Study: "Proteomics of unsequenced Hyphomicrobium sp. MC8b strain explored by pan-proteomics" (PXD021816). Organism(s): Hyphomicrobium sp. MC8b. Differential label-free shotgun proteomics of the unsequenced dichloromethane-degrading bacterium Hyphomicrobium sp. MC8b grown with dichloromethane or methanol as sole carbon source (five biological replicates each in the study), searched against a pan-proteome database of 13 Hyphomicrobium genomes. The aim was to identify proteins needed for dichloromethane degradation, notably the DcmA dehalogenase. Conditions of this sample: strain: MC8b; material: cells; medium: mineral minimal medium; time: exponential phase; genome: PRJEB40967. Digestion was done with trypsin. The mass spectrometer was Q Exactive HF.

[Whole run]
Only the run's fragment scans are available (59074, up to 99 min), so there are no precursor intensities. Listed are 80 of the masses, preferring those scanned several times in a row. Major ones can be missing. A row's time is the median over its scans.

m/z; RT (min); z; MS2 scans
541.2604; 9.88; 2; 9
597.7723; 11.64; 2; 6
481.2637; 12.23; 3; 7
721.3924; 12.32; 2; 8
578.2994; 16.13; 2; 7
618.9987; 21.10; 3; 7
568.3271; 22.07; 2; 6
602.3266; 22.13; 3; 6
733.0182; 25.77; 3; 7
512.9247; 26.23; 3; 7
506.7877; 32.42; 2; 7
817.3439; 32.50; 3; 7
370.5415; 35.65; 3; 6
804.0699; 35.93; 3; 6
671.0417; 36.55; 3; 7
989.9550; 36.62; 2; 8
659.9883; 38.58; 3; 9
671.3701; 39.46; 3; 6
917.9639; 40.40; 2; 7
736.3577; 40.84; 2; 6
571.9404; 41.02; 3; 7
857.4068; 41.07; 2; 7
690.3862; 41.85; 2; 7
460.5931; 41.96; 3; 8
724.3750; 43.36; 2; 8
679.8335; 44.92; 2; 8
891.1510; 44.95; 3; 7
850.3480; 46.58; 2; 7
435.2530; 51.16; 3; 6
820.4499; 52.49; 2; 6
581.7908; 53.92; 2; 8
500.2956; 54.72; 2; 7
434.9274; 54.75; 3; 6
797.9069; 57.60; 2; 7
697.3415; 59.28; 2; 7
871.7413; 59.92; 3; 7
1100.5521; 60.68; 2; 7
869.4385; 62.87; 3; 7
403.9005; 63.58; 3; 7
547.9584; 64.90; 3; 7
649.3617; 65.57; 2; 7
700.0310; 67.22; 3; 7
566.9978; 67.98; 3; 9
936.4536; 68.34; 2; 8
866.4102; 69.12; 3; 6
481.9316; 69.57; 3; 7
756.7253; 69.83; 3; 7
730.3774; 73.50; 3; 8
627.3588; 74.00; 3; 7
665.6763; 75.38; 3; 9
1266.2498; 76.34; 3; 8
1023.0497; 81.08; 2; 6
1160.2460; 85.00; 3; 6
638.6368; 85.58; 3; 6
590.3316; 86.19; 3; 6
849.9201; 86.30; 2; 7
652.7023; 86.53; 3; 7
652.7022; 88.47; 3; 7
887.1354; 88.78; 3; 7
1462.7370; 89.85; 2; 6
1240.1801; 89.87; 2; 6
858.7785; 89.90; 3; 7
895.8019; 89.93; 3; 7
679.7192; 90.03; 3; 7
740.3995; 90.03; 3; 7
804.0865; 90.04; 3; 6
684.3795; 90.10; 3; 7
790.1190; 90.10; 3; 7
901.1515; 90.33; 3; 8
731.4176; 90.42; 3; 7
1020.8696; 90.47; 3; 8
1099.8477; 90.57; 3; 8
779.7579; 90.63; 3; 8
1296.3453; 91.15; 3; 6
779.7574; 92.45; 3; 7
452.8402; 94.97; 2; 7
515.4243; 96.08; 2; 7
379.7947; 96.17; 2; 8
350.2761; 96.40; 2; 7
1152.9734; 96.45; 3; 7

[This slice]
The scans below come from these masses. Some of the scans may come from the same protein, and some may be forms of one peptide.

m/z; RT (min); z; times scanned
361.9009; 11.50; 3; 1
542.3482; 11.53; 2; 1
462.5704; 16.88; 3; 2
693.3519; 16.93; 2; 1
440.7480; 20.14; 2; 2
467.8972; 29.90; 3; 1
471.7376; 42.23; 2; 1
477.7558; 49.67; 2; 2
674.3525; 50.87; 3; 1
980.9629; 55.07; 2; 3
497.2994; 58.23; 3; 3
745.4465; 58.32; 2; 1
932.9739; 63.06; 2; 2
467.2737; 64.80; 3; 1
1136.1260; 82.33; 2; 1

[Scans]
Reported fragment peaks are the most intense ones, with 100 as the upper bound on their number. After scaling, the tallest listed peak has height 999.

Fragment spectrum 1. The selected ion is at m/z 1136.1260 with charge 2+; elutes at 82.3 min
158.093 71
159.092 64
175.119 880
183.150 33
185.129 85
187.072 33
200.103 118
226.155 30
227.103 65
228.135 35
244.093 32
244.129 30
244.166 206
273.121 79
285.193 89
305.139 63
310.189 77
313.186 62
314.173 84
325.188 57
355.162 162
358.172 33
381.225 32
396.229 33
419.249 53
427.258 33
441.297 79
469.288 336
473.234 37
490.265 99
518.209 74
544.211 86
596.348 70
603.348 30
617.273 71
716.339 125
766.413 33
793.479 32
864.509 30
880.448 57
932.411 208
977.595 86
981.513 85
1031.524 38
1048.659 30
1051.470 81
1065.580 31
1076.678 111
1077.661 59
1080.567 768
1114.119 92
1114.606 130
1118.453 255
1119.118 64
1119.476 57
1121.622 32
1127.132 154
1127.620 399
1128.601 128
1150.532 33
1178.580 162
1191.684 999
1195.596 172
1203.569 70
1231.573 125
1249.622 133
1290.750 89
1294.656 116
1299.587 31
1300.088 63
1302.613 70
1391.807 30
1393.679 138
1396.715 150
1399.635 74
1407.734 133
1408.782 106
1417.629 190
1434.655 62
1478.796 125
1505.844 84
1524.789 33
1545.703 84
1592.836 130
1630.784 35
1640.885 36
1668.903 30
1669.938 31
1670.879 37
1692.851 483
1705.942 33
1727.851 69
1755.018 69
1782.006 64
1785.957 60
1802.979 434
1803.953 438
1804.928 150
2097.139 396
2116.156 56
Assignments: 158.09 (y_1-NH3), 175.12 (y_1), 185.13 (internal-AL), 200.10 (b_3), 228.14 (internal-IN), 273.12 (y_2-NH3), 285.19 (a_4), 313.19 (b_4), 314.17 (internal-VDV), 325.19 (internal-PIN), 427.26 (internal-LVDV), 441.30 (a_5), 469.29 (b_5), 473.23 (y_4-NH3), 490.27 (y_4), 596.35 (b_12(2+)), 603.35 (y_5), 766.41 (y_6), 793.48 (b_8), 864.51 (b_9), 880.45 (y_7), 977.60 (b_10), 981.51 (y_8), 1048.66 (a_11), 1076.68 (b_11), 1080.57 (y_9), 1127.13 (precursor-H2O(2+)), 1127.62 (precursor-NH3(2+)), 1178.58 (y_10-NH3), 1191.68 (b_12), 1195.60 (y_10), 1290.75 (b_13), 1294.66 (y_11), 1391.81 (b_14), 1407.73 (y_12), 1478.80 (y_13), 1505.84 (b_15), 1592.84 (y_14), 1668.90 (b_16), 1705.94 (y_15), 1782.01 (b_17), 1785.96 (y_16-NH3), 1802.98 (y_16), 2097.14 (b_20)
Ranking:
1) AAGLRPINALVDVTNYISLDR | 0.99

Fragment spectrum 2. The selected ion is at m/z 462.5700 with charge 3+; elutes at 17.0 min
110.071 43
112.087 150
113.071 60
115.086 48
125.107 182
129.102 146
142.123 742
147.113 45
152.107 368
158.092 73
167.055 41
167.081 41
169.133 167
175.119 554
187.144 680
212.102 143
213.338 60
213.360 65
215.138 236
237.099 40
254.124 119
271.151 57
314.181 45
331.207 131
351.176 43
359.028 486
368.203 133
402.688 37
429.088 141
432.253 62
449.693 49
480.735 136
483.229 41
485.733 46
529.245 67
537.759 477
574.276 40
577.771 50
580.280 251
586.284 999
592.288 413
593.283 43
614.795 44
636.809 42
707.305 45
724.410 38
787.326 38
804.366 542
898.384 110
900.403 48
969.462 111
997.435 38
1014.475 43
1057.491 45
Assignments: 112.09 (Imm-R-NH3), 158.09 (y_1-NH3), 175.12 (y_1), 187.14 (a_2), 212.10 (internal-PN), 215.14 (b_2), 271.15 (internal-NR), 314.18 (y_3-NH3), 331.21 (y_3), 368.20 (internal-PNR), 402.69 (y_7(2+)), 432.25 (y_4), 480.74 (y_8(2+)), 483.23 (internal-NRPD), 529.25 (y_9-NH3(2+)), 537.76 (y_9(2+)), 574.28 (y_5-H2O), 577.77 (y_10-NH3(2+)), 580.28 (internal-PNRPD), 586.28 (y_10(2+)), 592.29 (y_5), 636.81 (y_11(2+)), 707.31 (y_6), 787.33 (y_7-NH3), 804.37 (y_7), 1057.49 (y_9-NH3)
Ranking:
1) LTPNRPDC[Carbamidomethyl]TGVR | 0.99

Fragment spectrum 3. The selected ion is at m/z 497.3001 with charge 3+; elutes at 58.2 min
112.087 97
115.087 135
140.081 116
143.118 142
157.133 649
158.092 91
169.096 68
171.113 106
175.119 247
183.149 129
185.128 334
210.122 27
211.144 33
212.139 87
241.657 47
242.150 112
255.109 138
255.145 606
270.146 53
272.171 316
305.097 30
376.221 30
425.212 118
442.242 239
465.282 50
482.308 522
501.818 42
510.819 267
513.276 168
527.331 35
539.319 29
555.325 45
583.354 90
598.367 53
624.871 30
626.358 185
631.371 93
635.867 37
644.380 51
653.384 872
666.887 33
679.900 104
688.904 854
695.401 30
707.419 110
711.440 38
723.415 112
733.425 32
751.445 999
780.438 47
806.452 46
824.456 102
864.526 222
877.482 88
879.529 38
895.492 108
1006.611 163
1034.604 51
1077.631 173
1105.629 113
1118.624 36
Assignments: 112.09 (Imm-R-NH3), 143.12 (internal-GL-CO), 157.13 (a_2), 158.09 (y_1-NH3), 169.10 (internal-PA), 171.11 (internal-GL), 175.12 (y_1), 183.15 (internal-IP-CO), 185.13 (b_2), 211.14 (internal-IP), 241.66 (y_4(2+)), 242.15 (b_3), 255.15 (y_2-NH3), 270.15 (internal-PAT), 272.17 (y_2), 376.22 (y_7(2+)), 442.24 (internal-GLDR), 465.28 (y_4-NH3), 482.31 (y_4), 501.82 (y_9-H2O(2+)), 510.82 (y_9(2+)), 583.35 (y_5), 598.37 (a_6), 624.87 (y_11(2+)), 626.36 (b_6), 644.38 (y_12-H2O(2+)), 653.38 (y_12(2+)), 679.90 (y_13-H2O(2+)), 688.90 (y_13(2+)), 733.43 (y_7-H2O), 751.45 (y_7), 864.53 (y_8), 1105.63 (b_11), 1118.62 (y_10-NH3)
Ranking:
1) IAGLDRIPATPLPR | 0.99

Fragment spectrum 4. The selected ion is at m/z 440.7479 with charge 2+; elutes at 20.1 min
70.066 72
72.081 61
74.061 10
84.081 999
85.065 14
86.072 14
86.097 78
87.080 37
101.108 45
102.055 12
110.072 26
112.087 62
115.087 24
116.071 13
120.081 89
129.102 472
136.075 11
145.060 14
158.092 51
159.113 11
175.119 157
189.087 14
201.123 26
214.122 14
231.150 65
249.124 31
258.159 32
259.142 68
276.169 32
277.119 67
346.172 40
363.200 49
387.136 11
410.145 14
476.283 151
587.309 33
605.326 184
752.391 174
Assignments: 74.06 (Imm-T), 84.08 (Imm-K-NH3), 86.10 (Imm-L/I), 101.11 (a_1), 102.06 (Imm-E), 112.09 (Imm-R-NH3), 120.08 (Imm-F), 158.09 (y_1-NH3), 175.12 (y_1), 258.16 (y_2-H2O), 259.14 (y_2-NH3), 276.17 (y_2), 587.31 (b_5-H2O), 605.33 (b_5), 752.39 (y_6)
Ranking:
1) KLSEFTR | 0.40

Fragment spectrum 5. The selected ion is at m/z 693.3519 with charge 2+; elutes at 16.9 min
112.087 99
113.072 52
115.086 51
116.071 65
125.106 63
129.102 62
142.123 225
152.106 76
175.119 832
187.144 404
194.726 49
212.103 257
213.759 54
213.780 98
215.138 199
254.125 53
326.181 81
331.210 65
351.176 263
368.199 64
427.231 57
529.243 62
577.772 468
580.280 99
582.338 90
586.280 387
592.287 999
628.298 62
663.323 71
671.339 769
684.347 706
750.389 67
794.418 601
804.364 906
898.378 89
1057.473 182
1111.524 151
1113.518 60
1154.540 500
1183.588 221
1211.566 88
The same neutral mass as scan 2, in a different charge state and at about the same time. Shared peaks include that scan's b_2, y_1, y_3, y_5, y_7 and y_10(2+).
Assignments: 112.09 (Imm-R-NH3), 175.12 (y_1), 187.14 (a_2), 212.10 (internal-PN), 215.14 (b_2), 331.21 (y_3), 529.24 (y_9-NH3(2+)), 577.77 (y_10-NH3(2+)), 580.28 (internal-PNRPD), 582.34 (b_5), 586.28 (y_10(2+)), 592.29 (y_5), 628.30 (y_11-NH3(2+)), 684.35 (precursor-H2O(2+)), 794.42 (b_7), 804.36 (y_7), 1057.47 (y_9-NH3), 1154.54 (y_10-NH3), 1183.59 (a_11), 1211.57 (b_11)
Ranking:
1) LTPNRPDC[Carbamidomethyl]TGVR | 0.90

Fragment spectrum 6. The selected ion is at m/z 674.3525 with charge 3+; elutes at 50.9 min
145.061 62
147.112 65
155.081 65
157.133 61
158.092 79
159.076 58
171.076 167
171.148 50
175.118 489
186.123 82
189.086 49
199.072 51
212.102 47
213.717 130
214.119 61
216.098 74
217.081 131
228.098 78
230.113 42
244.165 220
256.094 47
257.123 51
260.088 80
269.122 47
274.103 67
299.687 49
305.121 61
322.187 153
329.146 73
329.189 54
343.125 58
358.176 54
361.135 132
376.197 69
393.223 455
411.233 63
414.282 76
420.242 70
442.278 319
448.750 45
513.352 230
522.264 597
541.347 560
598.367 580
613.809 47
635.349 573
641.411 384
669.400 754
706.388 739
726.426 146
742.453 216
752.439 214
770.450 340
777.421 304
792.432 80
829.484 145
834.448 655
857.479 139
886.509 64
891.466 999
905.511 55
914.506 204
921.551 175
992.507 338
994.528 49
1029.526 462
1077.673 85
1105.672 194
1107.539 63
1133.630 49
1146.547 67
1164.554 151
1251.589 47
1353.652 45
Assignments: 145.06 (internal-SG), 158.09 (y_1-NH3), 159.08 (internal-TG), 171.08 (internal-TS-H2O), 175.12 (y_1), 189.09 (internal-TS), 199.07 (internal-DT-H2O), 212.10 (internal-GAT-H2O), 216.10 (internal-TGG), 217.08 (internal-DT), 230.11 (internal-GAT), 256.09 (internal-GDT-H2O), 257.12 (internal-GGAA), 260.09 (internal-SGD), 274.10 (internal-GDT), 299.69 (b_6(2+)), 322.19 (y_2), 329.19 (b_3), 361.14 (internal-TSGD), 376.20 (y_3-NH3), 393.22 (y_3), 414.28 (a_4), 420.24 (b_9-H2O(2+)), 442.28 (b_4), 448.75 (b_10-H2O(2+)), 513.35 (a_5), 522.26 (y_4), 541.35 (b_5), 598.37 (b_6), 613.81 (b_14-H2O(2+)), 635.35 (y_5), 641.41 (a_7), 669.40 (b_7), 706.39 (y_6), 742.45 (a_8), 752.44 (b_8-H2O), 770.45 (b_8), 777.42 (y_7), 829.48 (a_9), 834.45 (y_8), 857.48 (b_9), 886.51 (a_10), 891.47 (y_9), 914.51 (b_10), 992.51 (y_10), 1029.53 (b_11), 1107.54 (y_11), 1146.55 (y_12-H2O), 1164.55 (y_12), 1251.59 (y_13)
Ranking:
1) RATIVGATSGDTGGAAIEAFR | 0.99

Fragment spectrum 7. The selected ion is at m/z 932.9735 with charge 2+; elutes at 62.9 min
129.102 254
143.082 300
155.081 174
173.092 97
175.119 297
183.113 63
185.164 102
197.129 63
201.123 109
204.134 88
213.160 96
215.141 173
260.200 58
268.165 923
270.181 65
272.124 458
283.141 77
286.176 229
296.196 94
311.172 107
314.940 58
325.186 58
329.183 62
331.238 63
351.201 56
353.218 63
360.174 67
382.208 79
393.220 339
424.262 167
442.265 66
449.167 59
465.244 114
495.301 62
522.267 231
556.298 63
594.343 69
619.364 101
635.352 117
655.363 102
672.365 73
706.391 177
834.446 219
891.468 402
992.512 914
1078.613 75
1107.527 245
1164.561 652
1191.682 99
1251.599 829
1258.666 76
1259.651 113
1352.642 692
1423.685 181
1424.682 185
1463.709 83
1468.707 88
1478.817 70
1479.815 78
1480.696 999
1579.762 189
Compared with scan 6, the neutral mass is about 156.10 Da lighter. Shared peaks include scan 6's y_5, y_6, y_8, y_9, y_10, y_11, y_12 and y_13. Moved by the same mass: scan 6's b_3 to 173.09 (b_2 here), b_4 to 286.18 (b_3 here), b_6 to 442.27 (b_5 here).
Assignments: 143.08 (internal-AA), 155.08 (b_2-H2O), 173.09 (b_2), 175.12 (y_1), 185.16 (internal-IV-CO), 197.13 (internal-TI-H2O), 213.16 (internal-IV), 215.14 (internal-TI), 268.17 (b_3-H2O), 270.18 (internal-IVG), 286.18 (b_3), 329.18 (internal-VGAT), 393.22 (y_3), 424.26 (b_5-H2O), 442.27 (b_5), 495.30 (b_6-H2O), 522.27 (y_4), 635.35 (y_5), 706.39 (y_6), 834.45 (y_8), 891.47 (y_9), 992.51 (y_10), 1107.53 (y_11), 1164.56 (y_12), 1251.60 (y_13), 1352.64 (y_14), 1423.69 (y_15), 1424.68 (y_15 isotope), 1480.70 (y_16), 1579.76 (y_17)
Ranking:
1) ATIVGATSGDTGGAAIEAFR | 0.99

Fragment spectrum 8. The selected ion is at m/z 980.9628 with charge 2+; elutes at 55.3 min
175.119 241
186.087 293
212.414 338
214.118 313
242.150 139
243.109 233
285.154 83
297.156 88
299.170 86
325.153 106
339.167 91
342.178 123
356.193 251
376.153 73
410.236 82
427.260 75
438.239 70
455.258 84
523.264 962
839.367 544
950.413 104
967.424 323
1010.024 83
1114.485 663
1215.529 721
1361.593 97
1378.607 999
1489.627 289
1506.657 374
Assignments: 175.12 (y_1), 186.09 (internal-NA), 214.12 (b_2), 242.15 (internal-LQ), 243.11 (internal-NAG), 285.15 (b_3), 299.17 (internal-GLQ), 325.15 (b_4-NH3), 342.18 (b_4), 356.19 (internal-NAGL), 438.24 (b_5-NH3), 455.26 (b_5), 523.26 (y_5), 839.37 (y_8), 950.41 (y_9-NH3), 967.42 (y_9), 1114.49 (y_10), 1215.53 (y_11), 1361.59 (y_12-NH3), 1378.61 (y_12), 1489.63 (y_13-NH3), 1506.66 (y_13)
Ranking:
1) VNAGLQYTFQSNDGGYAR | 0.99

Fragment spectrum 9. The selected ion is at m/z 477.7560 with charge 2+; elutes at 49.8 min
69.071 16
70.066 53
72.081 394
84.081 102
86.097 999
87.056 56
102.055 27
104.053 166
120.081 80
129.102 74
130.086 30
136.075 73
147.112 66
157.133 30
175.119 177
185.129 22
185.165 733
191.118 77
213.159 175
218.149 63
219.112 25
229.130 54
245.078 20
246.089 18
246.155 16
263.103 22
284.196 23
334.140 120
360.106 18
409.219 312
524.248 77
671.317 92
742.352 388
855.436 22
Assignments: 72.08 (Imm-V), 86.10 (Imm-L/I), 120.08 (Imm-F), 175.12 (y_1), 185.17 (a_2), 191.12 (internal-FA-CO), 213.16 (b_2), 219.11 (internal-FA), 229.13 (y_2-NH3), 246.16 (y_2), 263.10 (internal-FD), 334.14 (internal-DFA), 742.35 (y_6), 855.44 (y_7)
Ranking:
1) VISFDFAR | 0.45

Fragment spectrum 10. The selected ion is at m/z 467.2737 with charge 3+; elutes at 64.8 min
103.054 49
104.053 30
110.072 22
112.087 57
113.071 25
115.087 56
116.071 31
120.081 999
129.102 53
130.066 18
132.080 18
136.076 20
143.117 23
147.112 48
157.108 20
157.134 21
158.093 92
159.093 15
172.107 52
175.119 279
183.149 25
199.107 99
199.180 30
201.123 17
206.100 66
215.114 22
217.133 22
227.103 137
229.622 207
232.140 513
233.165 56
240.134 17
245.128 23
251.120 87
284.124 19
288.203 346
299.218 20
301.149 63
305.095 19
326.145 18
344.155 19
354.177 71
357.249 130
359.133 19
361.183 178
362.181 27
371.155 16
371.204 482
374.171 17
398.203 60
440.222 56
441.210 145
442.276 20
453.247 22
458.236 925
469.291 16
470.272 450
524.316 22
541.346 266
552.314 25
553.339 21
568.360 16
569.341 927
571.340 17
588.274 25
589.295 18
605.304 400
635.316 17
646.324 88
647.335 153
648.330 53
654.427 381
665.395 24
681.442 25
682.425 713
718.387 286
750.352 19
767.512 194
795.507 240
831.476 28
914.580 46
Assignments: 112.09 (Imm-R-NH3), 120.08 (b_2-NH3(2+)), 157.11 (y_1-H2O), 158.09 (y_1-NH3), 175.12 (y_1), 199.11 (internal-PE-CO), 215.11 (y_2-NH3), 217.13 (internal-FP-CO), 227.10 (internal-PE), 229.62 (y_4(2+)), 232.14 (y_2), 245.13 (internal-FP), 284.12 (internal-PEG), 344.16 (y_3-NH3), 354.18 (b_3-NH3), 361.18 (y_3), 371.20 (b_3), 374.17 (internal-FPE), 440.22 (y_4-H2O), 441.21 (y_4-NH3), 442.28 (a_4), 453.25 (b_4-NH3), 458.24 (y_4), 470.27 (b_4), 541.35 (a_5), 552.31 (b_5-NH3), 569.34 (b_5), 588.27 (y_5-NH3), 605.30 (y_5), 654.43 (a_6), 665.40 (b_6-NH3), 682.43 (b_6), 718.39 (y_6), 767.51 (a_7), 795.51 (b_7), 831.48 (y_7)
Ranking:
1) RVDVVILFPEGR | 0.99

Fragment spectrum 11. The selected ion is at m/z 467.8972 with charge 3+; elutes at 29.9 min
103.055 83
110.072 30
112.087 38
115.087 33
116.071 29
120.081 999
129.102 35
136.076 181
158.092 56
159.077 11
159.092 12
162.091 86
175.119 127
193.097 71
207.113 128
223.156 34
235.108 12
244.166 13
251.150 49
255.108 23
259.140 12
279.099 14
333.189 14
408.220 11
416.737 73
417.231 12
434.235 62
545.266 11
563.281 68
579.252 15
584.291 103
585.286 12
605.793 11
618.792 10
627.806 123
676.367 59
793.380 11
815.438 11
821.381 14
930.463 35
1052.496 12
Assignments: 112.09 (Imm-R-NH3), 120.08 (Imm-F), 136.08 (Imm-Y), 158.09 (y_1-NH3), 159.08 (internal-TG), 175.12 (y_1), 207.11 (a_2), 235.11 (b_2), 259.14 (y_2-NH3), 279.10 (internal-YD), 333.19 (y_3), 408.22 (y_7-NH3(2+)), 416.74 (y_7(2+)), 434.24 (y_4), 545.27 (y_5-H2O), 563.28 (y_5), 584.29 (y_10(2+)), 627.81 (y_11(2+)), 676.37 (y_6), 815.44 (y_7-NH3), 930.46 (y_8-NH3)
Ranking:
1) FSGYDRIETGTR | 0.99

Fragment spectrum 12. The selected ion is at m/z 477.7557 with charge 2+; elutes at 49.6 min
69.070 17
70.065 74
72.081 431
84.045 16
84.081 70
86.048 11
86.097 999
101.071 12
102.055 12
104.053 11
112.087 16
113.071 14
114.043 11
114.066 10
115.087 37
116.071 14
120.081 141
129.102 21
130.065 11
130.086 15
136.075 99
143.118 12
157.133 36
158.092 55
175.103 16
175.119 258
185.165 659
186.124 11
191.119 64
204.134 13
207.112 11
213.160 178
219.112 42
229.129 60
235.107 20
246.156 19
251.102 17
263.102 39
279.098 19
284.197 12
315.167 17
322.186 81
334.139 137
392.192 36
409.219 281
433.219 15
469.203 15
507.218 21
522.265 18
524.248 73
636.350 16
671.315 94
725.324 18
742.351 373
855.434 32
Assignments: 72.08 (Imm-V), 86.10 (Imm-L/I), 112.09 (Imm-R-NH3), 120.08 (Imm-F), 158.09 (y_1-NH3), 175.12 (y_1), 185.17 (a_2), 191.12 (internal-FA-CO), 207.11 (internal-SF-CO), 213.16 (b_2), 219.11 (internal-FA), 229.13 (y_2-NH3), 235.11 (internal-SF), 246.16 (y_2), 263.10 (internal-FD), 334.14 (internal-DFA), 725.32 (y_6-NH3), 742.35 (y_6), 855.43 (y_7)
Ranking:
1) VISFDFAR | 0.40

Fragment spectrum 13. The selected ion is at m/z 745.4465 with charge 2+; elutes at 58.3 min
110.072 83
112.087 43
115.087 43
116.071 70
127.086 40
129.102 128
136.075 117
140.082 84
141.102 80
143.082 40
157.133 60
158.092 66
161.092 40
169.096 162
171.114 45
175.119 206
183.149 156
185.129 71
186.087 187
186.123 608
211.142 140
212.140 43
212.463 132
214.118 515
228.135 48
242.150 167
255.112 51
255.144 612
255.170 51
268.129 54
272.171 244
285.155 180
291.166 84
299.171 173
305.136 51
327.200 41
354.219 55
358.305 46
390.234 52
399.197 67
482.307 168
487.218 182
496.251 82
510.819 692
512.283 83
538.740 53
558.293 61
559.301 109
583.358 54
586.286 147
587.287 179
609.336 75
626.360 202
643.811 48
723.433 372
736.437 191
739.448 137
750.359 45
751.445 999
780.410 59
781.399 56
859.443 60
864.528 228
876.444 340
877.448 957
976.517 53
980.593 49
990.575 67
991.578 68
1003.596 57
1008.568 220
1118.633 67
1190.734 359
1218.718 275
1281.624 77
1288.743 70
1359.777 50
Same neutral mass as scan 3, in a different charge state and at about the same time. The peaks in common include that scan's b_6, y_1, y_2, y_4, y_5, y_7, y_8 and y_9(2+).
Assignments: 112.09 (Imm-R-NH3), 141.10 (internal-PA-CO), 157.13 (a_2), 158.09 (y_1-NH3), 169.10 (internal-PA), 171.11 (internal-GL), 175.12 (y_1), 183.15 (internal-IP-CO), 185.13 (b_2), 211.14 (internal-IP), 242.15 (b_3), 255.14 (y_2-NH3), 272.17 (y_2), 482.31 (y_4), 510.82 (y_9(2+)), 583.36 (y_5), 609.34 (b_6-NH3), 626.36 (b_6), 736.44 (precursor-H2O(2+)), 739.45 (b_7), 751.45 (y_7), 864.53 (y_8), 990.58 (b_10-H2O), 991.58 (b_10-H2O isotope), 1003.60 (y_9-NH3), 1118.63 (y_10-NH3), 1218.72 (b_12), 1288.74 (y_12-NH3), 1359.78 (y_13-NH3)
Ranking:
1) IAGLDRIPATPLPR | 0.99

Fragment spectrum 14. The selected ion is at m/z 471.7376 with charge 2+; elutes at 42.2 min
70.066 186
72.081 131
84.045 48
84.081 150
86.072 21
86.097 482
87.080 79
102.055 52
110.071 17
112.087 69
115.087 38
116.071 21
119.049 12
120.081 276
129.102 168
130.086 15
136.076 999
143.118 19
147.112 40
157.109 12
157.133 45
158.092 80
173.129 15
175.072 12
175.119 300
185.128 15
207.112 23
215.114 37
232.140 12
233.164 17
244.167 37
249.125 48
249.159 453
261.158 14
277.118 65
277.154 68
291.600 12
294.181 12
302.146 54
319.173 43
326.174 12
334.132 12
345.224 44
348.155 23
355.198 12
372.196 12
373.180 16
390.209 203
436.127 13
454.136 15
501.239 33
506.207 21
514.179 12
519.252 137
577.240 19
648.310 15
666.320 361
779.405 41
Assignments: 84.05 (Imm-E-H2O), 86.10 (Imm-L/I), 102.06 (Imm-E), 112.09 (Imm-R-NH3), 120.08 (Imm-F), 136.08 (Imm-Y), 157.11 (y_1-H2O), 158.09 (y_1-NH3), 175.12 (y_1), 215.11 (y_2-NH3), 232.14 (y_2), 233.16 (internal-LF-CO), 249.13 (internal-FE-CO), 249.16 (a_2), 261.16 (internal-LF), 277.12 (internal-FE), 277.15 (b_2), 302.15 (y_3-NH3), 319.17 (y_3), 348.16 (internal-FEA), 372.20 (y_4-H2O), 373.18 (y_4-NH3), 390.21 (y_4), 501.24 (y_5-H2O), 519.25 (y_5), 648.31 (y_6-H2O), 666.32 (y_6), 779.41 (y_7)
Ranking:
1) YLFEASGR | 0.99

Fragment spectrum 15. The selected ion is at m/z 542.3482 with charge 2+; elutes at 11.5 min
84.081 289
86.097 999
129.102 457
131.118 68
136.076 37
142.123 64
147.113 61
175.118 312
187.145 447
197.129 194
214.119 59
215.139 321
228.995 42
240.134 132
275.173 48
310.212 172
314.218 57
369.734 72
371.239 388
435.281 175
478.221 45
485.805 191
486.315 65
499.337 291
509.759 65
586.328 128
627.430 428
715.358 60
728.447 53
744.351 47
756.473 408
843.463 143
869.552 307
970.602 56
Assignments: 84.08 (Imm-K-NH3), 86.10 (Imm-L/I), 175.12 (y_1), 187.15 (a_2), 197.13 (b_2-H2O), 215.14 (b_2), 310.21 (b_3-H2O), 314.22 (y_5(2+)), 369.73 (y_6-H2O(2+)), 371.24 (y_3), 435.28 (y_7(2+)), 485.81 (y_8(2+)), 499.34 (y_4), 627.43 (y_5), 756.47 (y_6), 869.55 (y_7), 970.60 (y_8)
Ranking:
1) ITLEKKPVR | 0.99

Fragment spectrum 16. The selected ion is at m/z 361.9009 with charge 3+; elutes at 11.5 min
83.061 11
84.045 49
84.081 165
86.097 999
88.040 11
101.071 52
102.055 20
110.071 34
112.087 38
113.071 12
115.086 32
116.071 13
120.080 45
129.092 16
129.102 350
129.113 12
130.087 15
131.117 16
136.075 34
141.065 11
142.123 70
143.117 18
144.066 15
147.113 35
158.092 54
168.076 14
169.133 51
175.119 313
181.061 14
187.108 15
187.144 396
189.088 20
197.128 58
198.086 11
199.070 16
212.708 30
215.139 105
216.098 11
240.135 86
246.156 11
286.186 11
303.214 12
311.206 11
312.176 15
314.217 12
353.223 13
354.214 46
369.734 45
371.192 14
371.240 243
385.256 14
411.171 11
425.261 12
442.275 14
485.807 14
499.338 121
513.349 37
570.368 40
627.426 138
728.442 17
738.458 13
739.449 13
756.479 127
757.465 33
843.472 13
Same neutral mass as scan 15, at another charge and at about the same time. Recurring here: that scan's b_2, y_1, y_3, y_4, y_5, y_5(2+), y_6 and y_8(2+).
Assignments: 84.05 (Imm-E-H2O), 84.08 (Imm-K-NH3), 86.10 (Imm-L/I), 102.06 (Imm-E), 112.09 (Imm-R-NH3), 129.11 (Imm-R), 158.09 (y_1-NH3), 175.12 (y_1), 187.14 (a_2), 197.13 (b_2-H2O), 215.14 (b_2), 314.22 (y_5(2+)), 354.21 (y_3-NH3), 369.73 (y_6-H2O(2+)), 371.24 (y_3), 485.81 (y_8(2+)), 499.34 (y_4), 627.43 (y_5), 738.46 (y_6-H2O), 739.45 (y_6-NH3), 756.48 (y_6)
Ranking:
1) ITLEKKPVR | 0.99
Another precursor seems to contribute: IQDTGGPIRK, 3+, precursor 362.21. Ions: 147.11 (y_1), 303.21 (y_2), 513.35 (y_4), 570.37 (y_5), 728.44 (y_7), 843.47 (y_8)

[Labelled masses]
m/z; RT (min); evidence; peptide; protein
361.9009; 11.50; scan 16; ITLEKKPVR; pheT
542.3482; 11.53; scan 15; ITLEKKPVR; pheT
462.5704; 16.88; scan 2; LTPNRPDC[Carbamidomethyl]TGVR; pheT
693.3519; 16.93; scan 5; LTPNRPDC[Carbamidomethyl]TGVR; pheT
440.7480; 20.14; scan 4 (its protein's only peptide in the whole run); KLSEFTR (only a guess); Uncharacterized protein (A0A1I7NQI7), if the peptide is right (rests on one peptide)
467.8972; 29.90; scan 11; FSGYDRIETGTR; lptD
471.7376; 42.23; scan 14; YLFEASGR; Threonine synthase (A0A1I7NQL9)
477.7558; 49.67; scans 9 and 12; VISFDFAR (only a guess); pheT, if the peptide is right
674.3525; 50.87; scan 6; RATIVGATSGDTGGAAIEAFR; Threonine synthase (A0A1I7NQL9)
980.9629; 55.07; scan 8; VNAGLQYTFQSNDGGYAR; lptD
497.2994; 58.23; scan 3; IAGLDRIPATPLPR; pheT
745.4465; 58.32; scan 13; IAGLDRIPATPLPR; pheT
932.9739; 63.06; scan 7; ATIVGATSGDTGGAAIEAFR; Threonine synthase (A0A1I7NQL9)
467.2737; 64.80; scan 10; RVDVVILFPEGR; Threonine synthase (A0A1I7NQL9)
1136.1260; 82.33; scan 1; AAGLRPINALVDVTNYISLDR; pheT

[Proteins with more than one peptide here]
- Scans 1, 2, 3, 5, 13, 15 and 16: 4 peptides of Phenylalanine--tRNA ligase beta subunit (pheT, A0A1I7MU44, Hyphomicrobium facile). These scans cover residues 105-113, 166-177, 248-268 and 474-487 of its 810 residues. Scans 9 and 12 may belong here too.
- Scans 6, 7, 10 and 14: 4 peptides of Threonine synthase (SAMN04488557_2877, A0A1I7NQL9, Hyphomicrobium facile). These scans cover residues 133-153, 157-168 and 319-326 of its 464 residues.
- Scans 8 and 11: 2 peptides of LPS-assembly protein LptD (lptD, A0A1I7NWD7, Hyphomicrobium facile). These scans cover residues 609-638 of its 845 residues.